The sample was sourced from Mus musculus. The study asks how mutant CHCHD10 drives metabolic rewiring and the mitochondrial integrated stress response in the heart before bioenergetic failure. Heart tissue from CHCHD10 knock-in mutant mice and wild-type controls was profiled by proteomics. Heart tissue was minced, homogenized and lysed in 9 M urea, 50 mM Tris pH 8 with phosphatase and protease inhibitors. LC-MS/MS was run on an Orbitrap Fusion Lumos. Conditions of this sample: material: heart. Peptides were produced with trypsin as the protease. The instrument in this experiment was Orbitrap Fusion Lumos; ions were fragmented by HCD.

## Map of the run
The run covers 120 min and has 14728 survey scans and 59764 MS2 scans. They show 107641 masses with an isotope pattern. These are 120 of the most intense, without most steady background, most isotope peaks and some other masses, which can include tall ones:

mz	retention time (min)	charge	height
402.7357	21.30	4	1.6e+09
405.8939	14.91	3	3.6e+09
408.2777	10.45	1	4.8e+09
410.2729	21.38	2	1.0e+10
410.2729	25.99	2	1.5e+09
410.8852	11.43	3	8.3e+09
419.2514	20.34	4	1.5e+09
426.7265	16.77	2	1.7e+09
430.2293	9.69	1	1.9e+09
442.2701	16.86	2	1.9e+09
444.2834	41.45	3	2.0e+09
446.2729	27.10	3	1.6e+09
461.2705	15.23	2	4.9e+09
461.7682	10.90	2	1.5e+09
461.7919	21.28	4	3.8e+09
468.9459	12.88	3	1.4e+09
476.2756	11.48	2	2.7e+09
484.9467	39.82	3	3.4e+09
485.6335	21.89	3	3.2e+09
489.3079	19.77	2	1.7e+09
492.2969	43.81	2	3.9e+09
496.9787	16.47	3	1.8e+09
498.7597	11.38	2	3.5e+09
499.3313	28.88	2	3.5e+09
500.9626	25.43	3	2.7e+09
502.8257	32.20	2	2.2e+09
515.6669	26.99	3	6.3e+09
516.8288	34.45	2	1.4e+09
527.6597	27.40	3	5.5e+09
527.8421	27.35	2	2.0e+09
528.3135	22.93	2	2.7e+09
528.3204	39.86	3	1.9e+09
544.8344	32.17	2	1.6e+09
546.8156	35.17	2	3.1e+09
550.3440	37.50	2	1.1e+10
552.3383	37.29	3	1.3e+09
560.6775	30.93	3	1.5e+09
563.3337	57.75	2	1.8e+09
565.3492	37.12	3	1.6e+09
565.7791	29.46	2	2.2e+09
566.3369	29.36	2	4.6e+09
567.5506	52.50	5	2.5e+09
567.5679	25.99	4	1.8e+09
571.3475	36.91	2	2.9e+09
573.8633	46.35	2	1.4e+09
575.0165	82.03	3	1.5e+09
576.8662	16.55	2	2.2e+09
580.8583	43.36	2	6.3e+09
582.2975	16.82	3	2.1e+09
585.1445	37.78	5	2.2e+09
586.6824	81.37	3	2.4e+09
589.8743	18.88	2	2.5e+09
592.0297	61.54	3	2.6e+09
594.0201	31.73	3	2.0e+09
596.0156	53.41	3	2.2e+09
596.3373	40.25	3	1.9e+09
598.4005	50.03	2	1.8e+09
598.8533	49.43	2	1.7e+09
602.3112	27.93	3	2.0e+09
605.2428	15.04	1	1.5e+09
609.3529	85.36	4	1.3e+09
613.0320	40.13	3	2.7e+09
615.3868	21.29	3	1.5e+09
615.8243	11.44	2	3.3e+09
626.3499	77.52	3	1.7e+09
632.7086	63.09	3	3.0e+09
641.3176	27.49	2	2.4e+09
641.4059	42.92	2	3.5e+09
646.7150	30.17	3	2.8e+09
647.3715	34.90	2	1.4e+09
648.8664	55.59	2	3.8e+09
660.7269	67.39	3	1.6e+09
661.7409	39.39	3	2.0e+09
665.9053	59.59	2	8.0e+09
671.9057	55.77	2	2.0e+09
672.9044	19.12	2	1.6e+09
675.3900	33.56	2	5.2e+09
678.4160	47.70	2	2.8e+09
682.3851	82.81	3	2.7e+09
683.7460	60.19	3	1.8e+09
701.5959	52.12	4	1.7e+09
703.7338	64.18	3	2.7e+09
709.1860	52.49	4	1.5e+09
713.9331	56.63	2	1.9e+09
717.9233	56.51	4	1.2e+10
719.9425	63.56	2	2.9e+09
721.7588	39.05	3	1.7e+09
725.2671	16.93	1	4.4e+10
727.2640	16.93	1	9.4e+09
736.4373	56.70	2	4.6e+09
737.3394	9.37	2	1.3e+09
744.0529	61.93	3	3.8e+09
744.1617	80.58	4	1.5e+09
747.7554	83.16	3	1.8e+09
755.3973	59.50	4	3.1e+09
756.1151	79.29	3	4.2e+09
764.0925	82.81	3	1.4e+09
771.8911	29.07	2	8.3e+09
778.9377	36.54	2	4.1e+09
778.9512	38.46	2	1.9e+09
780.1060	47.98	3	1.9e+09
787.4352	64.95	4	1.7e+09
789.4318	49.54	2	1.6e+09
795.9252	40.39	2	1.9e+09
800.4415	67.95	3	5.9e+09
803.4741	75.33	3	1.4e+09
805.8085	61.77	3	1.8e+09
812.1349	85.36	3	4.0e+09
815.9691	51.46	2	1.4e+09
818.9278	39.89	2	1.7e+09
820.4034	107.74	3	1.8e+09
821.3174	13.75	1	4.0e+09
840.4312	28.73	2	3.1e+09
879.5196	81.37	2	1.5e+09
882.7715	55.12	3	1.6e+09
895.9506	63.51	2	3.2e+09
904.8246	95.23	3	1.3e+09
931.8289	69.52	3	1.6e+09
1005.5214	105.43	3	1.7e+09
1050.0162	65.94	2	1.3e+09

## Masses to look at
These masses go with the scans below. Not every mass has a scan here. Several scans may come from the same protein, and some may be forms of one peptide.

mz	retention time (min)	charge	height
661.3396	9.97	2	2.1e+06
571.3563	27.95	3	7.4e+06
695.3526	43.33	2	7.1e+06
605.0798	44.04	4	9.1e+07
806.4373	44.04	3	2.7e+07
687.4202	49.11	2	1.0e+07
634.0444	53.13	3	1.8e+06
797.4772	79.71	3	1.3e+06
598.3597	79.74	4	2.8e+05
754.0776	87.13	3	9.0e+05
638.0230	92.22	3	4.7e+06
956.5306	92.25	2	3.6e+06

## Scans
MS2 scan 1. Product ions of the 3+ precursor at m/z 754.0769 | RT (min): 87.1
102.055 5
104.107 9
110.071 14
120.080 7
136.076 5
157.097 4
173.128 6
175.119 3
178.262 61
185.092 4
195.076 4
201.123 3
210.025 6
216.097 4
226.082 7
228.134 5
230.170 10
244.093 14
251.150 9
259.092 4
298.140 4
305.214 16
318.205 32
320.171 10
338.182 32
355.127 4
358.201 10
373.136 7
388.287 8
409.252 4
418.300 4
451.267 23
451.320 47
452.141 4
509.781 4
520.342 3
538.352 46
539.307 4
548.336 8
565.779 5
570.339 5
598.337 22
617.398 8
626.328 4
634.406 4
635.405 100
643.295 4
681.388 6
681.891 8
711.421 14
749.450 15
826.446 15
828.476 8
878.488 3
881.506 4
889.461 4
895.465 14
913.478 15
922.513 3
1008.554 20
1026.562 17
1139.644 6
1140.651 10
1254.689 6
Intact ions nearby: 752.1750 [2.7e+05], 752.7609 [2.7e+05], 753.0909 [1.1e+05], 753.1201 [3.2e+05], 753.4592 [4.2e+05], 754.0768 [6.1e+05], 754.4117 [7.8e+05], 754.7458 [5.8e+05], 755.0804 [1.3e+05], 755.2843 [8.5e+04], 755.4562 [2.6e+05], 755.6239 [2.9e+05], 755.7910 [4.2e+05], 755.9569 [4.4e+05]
Top candidate: SIHLFIDSLLNEENPSK(+304.21)
Probability correct: 99%
Also possible: n/a
Source protein: Lipoprotein lipase (Lpl, P11152)
Peak identities:
- 635.405: y3
- 451.320: y1
- 538.352: y2
- 338.182: b3
- 318.205: y3++
- 451.267: b4
- 598.337: b5
- 1008.554: b9-H2O
- 1026.562: b9
- 305.214: whole tag
- 826.446: b7
- 749.450: y4
- 913.478: b8
- 711.421: b6
- 895.465: b8-H2O
- 110.071: imm H
- 244.093: internal-NE
- 320.171: b3-H2O
- 251.150: internal-IH
- 617.398: y3-H2O
- 226.082: internal-NE-H2O
- 373.136: internal-NEE
- 120.080: imm F
- 1139.644: b10
- 173.128: a2
- 228.134: internal-LN
- 102.055: imm E
- 570.339: a5
- 216.097: internal-NE-CO
- 157.097: internal-PS-CO
- 185.092: internal-PS
- 355.127: internal-NEE-H2O
- 259.092: internal-EE
- 878.488: y5
- 201.123: b2
- 520.342: y2-H2O

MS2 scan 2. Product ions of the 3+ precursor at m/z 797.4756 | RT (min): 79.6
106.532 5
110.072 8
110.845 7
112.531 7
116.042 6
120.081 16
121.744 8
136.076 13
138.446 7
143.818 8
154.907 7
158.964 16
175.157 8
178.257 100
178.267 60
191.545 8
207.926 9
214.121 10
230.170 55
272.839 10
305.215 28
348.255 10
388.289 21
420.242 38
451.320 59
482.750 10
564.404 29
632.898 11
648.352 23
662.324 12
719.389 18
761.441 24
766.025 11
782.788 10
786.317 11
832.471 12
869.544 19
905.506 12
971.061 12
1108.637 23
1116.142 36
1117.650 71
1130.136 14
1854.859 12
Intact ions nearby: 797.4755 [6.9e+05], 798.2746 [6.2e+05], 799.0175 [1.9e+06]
Top candidate: (+304.21)-DVEALK(+304.21)QEASFLK(+304.21)
Probability correct: 99%
Also possible: n/a
Source protein: Conserved oligomeric Golgi complex subunit 7 (Cog7, Q3UM29)
Peak identities:
- 451.320: y1
- 420.242: b1
- 564.404: y2
- 305.215: whole tag
- 761.441: b8++
- 648.352: b3
- 1108.637: y7-H2O
- 869.544: y5
- 719.389: b4
- 120.081: imm F
- 905.506: b11-NH3++
- 832.471: b5
- 632.898: b6++

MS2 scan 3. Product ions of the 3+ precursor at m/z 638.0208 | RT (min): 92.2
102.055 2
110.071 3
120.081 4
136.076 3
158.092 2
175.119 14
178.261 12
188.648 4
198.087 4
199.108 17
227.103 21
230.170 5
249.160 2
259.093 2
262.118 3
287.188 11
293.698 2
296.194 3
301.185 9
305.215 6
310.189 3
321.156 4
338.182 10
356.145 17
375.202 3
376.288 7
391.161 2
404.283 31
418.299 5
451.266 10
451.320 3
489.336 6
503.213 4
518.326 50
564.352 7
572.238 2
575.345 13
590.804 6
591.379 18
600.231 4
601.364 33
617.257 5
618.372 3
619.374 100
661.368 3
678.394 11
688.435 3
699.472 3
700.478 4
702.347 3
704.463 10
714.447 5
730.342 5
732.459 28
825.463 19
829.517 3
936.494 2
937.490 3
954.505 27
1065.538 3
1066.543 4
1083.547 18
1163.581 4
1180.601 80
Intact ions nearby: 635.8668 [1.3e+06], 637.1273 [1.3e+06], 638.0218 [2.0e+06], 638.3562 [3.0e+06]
Top candidate: (+304.21)-VNTLPEEFNLLYR
Probability correct: 99%
Also possible: n/a
Source protein: Popeye domain-containing protein 2 (Popdc2, Q9ES82)
Peak identities:
- 619.374: b3
- 1180.601: y9
- 518.326: b2
- 601.364: b3-H2O
- 404.283: b1
- 732.459: b4
- 954.505: y7
- 227.103: internal-PE
- 825.463: y6
- 591.379: a3
- 1083.547: y8
- 356.145: internal-PEE
- 199.108: internal-PE-CO
- 175.119: y1
- 678.394: y5
- 704.463: a4
- 338.182: y2
- 451.266: y3
- 564.352: y4
- 376.288: a1
- 305.215: whole tag
- 590.804: y9++
- 730.342: internal-PEEFNL
- 617.257: internal-PEEFN
- 714.447: b4-H2O
- 120.081: imm F
- 1163.581: y9-NH3
- 503.213: internal-PEEF
- 1066.543: y8-H2O iso1
- 321.156: y2-NH3
- 375.202: internal-FNL
- 1065.538: y8-H2O
- 262.118: internal-FN
- 136.076: imm Y
- 829.517: b5
- 937.490: y7-H2O iso1
- 661.368: y5-NH3
- 936.494: y7-H2O
- 259.093: internal-EE
- 102.055: imm E
- 391.161: internal-EFN
- 158.092: y1-NH3

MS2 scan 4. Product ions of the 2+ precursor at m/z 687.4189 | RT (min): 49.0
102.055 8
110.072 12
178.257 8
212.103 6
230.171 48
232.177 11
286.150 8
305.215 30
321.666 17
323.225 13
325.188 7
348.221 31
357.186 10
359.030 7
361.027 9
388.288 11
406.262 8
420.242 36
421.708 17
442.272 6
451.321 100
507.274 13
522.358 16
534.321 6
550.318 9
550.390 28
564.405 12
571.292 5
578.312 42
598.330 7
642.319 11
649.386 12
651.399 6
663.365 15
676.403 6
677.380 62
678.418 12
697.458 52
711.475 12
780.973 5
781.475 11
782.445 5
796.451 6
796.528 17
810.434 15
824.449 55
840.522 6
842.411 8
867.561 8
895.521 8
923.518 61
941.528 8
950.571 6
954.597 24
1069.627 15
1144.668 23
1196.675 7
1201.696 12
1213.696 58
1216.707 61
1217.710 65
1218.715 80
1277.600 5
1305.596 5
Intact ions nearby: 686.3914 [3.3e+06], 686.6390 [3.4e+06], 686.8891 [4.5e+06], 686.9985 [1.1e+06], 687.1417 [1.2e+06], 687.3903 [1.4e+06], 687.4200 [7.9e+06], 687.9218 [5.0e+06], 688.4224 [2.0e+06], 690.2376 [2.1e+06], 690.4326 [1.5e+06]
Top candidate: (+304.21)-DSAVFVK(+304.21)
Probability correct: 99%
Also possible: n/a
Source protein: Lipoprotein lipase (Lpl, P11152)
Peak identities:
- 451.321: y1
- 677.380: b4
- 923.518: b6
- 824.449: b5
- 697.458: y3
- 578.312: b3
- 420.242: b1
- 305.215: whole tag
- 550.390: y2
- 954.597: y6
- 796.528: y4
- 507.274: b2
- 678.418: prec-H2O++
- 649.386: a4
- 550.318: a3
- 895.521: a6
- 867.561: y5
- 796.451: a5

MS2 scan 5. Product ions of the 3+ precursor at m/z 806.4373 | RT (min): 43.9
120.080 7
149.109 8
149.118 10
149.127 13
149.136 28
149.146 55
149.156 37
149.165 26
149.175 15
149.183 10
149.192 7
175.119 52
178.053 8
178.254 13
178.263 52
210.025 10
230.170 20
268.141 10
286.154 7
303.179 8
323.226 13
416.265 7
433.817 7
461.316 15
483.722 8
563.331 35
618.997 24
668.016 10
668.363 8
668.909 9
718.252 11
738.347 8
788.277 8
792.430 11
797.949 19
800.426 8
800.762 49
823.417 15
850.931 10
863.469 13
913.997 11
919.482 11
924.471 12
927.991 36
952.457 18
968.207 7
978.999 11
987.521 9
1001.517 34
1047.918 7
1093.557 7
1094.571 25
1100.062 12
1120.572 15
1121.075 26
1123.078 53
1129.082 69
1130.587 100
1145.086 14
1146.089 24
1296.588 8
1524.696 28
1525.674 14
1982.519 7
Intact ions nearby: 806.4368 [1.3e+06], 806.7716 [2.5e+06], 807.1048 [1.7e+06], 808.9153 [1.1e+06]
Top candidate: (+304.21)-RK(+304.21)PMSQEEMEFIQR
Probability correct: 99%
Also possible: n/a
Source protein: Alpha-ketoglutarate dehydrogenase component 4 (Kgd4, Q9CQX8)
Peak identities:
- 175.119: y1
- 800.762: prec-NH3+++
- 927.991: b10++
- 563.331: y4
- 1001.517: b11++
- 1524.696: y12
- 797.949: b8++
- 952.457: y7
- 461.316: b1
- 823.417: y6
- 863.469: b9++
- 978.999: y13++
- 919.482: b10-NH3++
- 668.909: b6++
- 303.179: y2
- 1296.588: y10
- 800.426: prec-H2O+++
- 286.154: y2-NH3
- 416.265: y3
- 120.080: imm F

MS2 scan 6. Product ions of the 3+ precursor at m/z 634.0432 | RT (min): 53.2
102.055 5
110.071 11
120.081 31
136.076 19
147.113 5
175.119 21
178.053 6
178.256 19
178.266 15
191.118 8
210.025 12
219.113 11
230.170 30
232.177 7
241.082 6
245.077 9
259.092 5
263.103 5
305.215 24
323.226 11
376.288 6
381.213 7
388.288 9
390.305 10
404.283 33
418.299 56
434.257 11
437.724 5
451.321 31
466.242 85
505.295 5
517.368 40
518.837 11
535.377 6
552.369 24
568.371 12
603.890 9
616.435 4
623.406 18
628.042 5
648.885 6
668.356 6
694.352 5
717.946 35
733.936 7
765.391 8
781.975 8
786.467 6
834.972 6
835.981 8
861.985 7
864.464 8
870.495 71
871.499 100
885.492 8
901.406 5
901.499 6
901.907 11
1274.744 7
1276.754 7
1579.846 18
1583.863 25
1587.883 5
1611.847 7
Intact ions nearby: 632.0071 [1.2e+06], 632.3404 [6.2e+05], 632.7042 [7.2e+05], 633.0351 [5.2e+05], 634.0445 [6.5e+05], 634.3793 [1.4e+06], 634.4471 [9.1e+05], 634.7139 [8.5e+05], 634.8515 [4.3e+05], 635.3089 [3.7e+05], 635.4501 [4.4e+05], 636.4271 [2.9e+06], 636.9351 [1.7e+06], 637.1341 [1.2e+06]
Top candidate: (+304.21)-EAVK(+304.21)VAIDAGYR
Probability correct: 99%
Also possible: n/a
Source protein: aldose reductase (Akr1b10, Q8BIV6)
Peak identities:
- 466.242: y4
- 717.946: b8++
- 305.215: whole tag
- 175.119: y1
- 136.076: imm Y
- 568.371: b5++
- 518.837: b4++
- 434.257: b1
- 603.890: b6++
- 765.391: y7
- 864.464: y8
- 781.975: b10++
- 733.936: y11++
- 648.885: y9++
- 102.055: imm E
- 505.295: b2
- 628.042: prec-H2O+++
- 694.352: y6

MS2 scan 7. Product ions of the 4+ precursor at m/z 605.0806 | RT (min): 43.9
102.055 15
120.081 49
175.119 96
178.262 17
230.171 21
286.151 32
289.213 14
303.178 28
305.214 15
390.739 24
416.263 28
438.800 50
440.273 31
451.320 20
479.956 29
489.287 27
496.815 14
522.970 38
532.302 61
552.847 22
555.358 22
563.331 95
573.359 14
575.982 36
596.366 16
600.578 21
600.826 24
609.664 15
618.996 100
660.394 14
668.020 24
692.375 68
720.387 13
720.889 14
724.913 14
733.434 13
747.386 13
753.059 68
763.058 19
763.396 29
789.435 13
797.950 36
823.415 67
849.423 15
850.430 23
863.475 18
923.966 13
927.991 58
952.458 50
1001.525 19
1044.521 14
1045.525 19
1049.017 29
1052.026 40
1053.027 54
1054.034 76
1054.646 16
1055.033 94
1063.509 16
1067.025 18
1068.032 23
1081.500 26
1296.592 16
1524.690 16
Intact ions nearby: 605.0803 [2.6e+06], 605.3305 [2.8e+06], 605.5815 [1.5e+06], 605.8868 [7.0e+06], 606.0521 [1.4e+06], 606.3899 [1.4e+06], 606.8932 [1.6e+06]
The same neutral mass as scan 5, in a different charge state and at about the same time. Recurring here: scan 5's y1, y2, y3, y4, y6, y7, y10 and y12.
Top candidate: (+304.21)-RK(+304.21)PMSQEEMEFIQR
Probability correct: 99%
Also possible: n/a
Source protein: Alpha-ketoglutarate dehydrogenase component 4 (Kgd4, Q9CQX8)
Peak identities:
- 618.996: b10+++
- 175.119: y1
- 563.331: y4
- 692.375: y5
- 823.415: y6
- 532.302: b8+++
- 927.991: b10++
- 952.458: y7
- 438.800: b2-NH3++
- 120.081: imm F
- 575.982: b9+++
- 797.950: b8++
- 286.151: y2-NH3
- 416.263: y3
- 303.178: y2
- 489.287: b7+++
- 1081.500: y8
- 668.020: b11+++
- 600.826: prec-NH3++++
- 552.847: b4-NH3++
- 600.578: prec-H2O++++
- 1001.525: b11++
- 863.475: b9++
- 596.366: b5-NH3++
- 1524.690: y12
- 1296.592: y10
- 102.055: imm E
- 305.214: whole tag
- 724.913: b7-NH3++
- 660.394: b6-NH3++
- 733.434: b7++
- 789.435: b8-NH3++

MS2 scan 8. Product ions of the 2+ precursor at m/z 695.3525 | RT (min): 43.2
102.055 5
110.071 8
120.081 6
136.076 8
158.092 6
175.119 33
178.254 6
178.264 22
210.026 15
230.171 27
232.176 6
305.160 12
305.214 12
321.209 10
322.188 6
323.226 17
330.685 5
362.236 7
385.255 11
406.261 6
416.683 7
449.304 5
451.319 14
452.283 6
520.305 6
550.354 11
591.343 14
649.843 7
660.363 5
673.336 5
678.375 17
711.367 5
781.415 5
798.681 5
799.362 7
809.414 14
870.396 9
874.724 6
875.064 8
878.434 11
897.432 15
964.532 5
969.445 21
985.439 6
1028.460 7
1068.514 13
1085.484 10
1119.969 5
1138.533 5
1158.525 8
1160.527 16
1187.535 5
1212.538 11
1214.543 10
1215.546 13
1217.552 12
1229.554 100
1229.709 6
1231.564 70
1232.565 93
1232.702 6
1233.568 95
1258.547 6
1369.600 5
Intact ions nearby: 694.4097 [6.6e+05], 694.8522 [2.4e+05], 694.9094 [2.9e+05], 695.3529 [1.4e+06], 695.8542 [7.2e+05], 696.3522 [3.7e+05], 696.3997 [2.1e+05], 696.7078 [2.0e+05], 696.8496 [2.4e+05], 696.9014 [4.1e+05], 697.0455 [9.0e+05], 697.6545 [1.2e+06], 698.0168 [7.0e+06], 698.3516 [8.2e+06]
Top candidate: (+304.21)-GGTASMC(+57.02)VFR
Probability correct: 99%
Also possible: n/a
Source protein: Translation initiation factor IF-3, mitochondrial (Mtif3, Q9CZD5)
Peak identities:
- 175.119: y1
- 969.445: b7
- 678.375: b5
- 809.414: b6
- 591.343: b4
- 1068.514: b8
- 305.160: y2-NH3
- 305.214: whole tag
- 870.396: y7
- 1028.460: y9
- 799.362: y6
- 362.236: b1
- 120.081: imm F
- 520.305: b3
- 322.188: y2
- 158.092: y1-NH3
- 781.415: a6
- 660.363: b5-H2O

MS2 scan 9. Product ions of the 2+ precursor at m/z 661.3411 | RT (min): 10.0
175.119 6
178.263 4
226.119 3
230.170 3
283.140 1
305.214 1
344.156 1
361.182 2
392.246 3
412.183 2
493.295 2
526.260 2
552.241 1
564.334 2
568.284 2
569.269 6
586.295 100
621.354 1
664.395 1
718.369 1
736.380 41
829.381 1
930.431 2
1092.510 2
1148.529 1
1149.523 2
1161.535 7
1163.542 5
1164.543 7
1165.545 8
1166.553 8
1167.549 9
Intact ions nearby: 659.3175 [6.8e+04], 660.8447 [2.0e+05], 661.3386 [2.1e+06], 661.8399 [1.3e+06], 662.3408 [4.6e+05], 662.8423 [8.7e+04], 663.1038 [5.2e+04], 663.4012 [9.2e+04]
Top candidate: (+304.21)-STAGDPQGER
Probability correct: 99%
Also possible: n/a
Source protein: Translation initiation factor IF-3, mitochondrial (Mtif3, Q9CZD5)
Peak identities:
- 586.295: y5
- 736.380: b5
- 175.119: y1
- 569.269: y5-NH3
- 392.246: b1
- 226.119: internal-PQ
- 568.284: y5-H2O
- 930.431: y9
- 564.334: b3
- 493.295: b2
- 412.183: internal-PQGE
- 361.182: y3
- 718.369: b5-H2O
- 621.354: b4
- 344.156: y3-NH3
- 305.214: whole tag
- 829.381: y8
- 283.140: internal-PQG

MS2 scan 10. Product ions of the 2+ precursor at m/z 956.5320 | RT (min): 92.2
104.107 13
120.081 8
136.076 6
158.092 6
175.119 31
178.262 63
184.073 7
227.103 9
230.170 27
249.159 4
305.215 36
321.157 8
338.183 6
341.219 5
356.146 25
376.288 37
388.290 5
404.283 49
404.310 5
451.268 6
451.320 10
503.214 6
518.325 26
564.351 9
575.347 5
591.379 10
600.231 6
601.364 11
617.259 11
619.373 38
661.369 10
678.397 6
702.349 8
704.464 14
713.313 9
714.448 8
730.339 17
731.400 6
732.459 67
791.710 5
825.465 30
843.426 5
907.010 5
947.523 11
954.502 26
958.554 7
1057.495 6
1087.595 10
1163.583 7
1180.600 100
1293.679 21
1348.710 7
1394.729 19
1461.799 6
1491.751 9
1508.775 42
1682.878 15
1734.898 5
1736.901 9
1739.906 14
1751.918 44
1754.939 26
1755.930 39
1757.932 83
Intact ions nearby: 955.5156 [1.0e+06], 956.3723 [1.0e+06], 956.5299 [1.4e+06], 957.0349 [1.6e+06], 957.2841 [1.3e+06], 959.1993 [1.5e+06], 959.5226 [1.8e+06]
Same neutral mass as scan 3, at another charge and at about the same time. The peaks in common include scan 3's y1, y2, y3, y4, y5, y6, y7 and y9.
Top candidate: (+304.21)-VNTLPEEFNLLYR
Probability correct: 99%
Also possible: n/a
Source protein: Popeye domain-containing protein 2 (Popdc2, Q9ES82)
Peak identities:
- 1180.600: y9
- 732.459: b4
- 404.283: b1
- 1508.775: y12
- 619.373: b3
- 376.288: a1
- 305.215: whole tag
- 175.119: y1
- 825.465: y6
- 518.325: b2
- 954.502: y7
- 356.146: internal-PEE
- 1293.679: y10
- 1394.729: y11
- 730.339: internal-PEEFNL
- 704.464: a4
- 617.259: internal-PEEFN
- 601.364: b3-H2O
- 947.523: prec-H2O++
- 1087.595: b7
- 591.379: a3
- 661.369: y5-NH3
- 564.351: y4
- 1491.751: y12-NH3
- 227.103: internal-PE
- 120.081: imm F
- 321.157: y2-NH3
- 714.448: b4-H2O
- 958.554: b6
- 1163.583: y9-NH3
- 1348.710: b9
- 136.076: imm Y
- 451.268: y3
- 678.397: y5
- 338.183: y2
- 503.214: internal-PEEF
- 158.092: y1-NH3
- 1461.799: b10
- 341.219: internal-NLL

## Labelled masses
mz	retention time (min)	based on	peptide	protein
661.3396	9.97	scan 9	(+304.21)-STAGDPQGER	Mtif3
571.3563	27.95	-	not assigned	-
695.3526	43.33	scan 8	(+304.21)-GGTASMC(+57.02)VFR	Mtif3
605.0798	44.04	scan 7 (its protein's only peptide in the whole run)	(+304.21)-RK(+304.21)PMSQEEMEFIQR	Kgd4 (rests on one peptide)
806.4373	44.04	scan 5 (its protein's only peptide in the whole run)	(+304.21)-RK(+304.21)PMSQEEMEFIQR	Kgd4 (rests on one peptide)
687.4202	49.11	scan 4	(+304.21)-DSAVFVK(+304.21)	Lpl
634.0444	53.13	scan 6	(+304.21)-EAVK(+304.21)VAIDAGYR	Akr1b10
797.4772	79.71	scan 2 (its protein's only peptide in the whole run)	(+304.21)-DVEALK(+304.21)QEASFLK(+304.21)	Cog7 (rests on one peptide)
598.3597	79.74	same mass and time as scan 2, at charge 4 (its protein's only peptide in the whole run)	(+304.21)-DVEALK(+304.21)QEASFLK(+304.21)	Cog7 (rests on one peptide)
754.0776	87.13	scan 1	SIHLFIDSLLNEENPSK(+304.21)	Lpl
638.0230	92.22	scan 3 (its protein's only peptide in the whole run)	(+304.21)-VNTLPEEFNLLYR	Popdc2 (rests on one peptide)
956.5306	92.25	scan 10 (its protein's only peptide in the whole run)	(+304.21)-VNTLPEEFNLLYR	Popdc2 (rests on one peptide)

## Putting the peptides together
- Scans 1 and 4: 2 peptides of Lipoprotein lipase (Lpl, P11152). These scans cover residues 271-287 and 458-464 of its 474 residues.
- Scans 8 and 9: 2 peptides of Translation initiation factor IF-3, mitochondrial (Mtif3, Q9CZD5). These scans cover residues 55-64 and 229-238 of its 276 residues.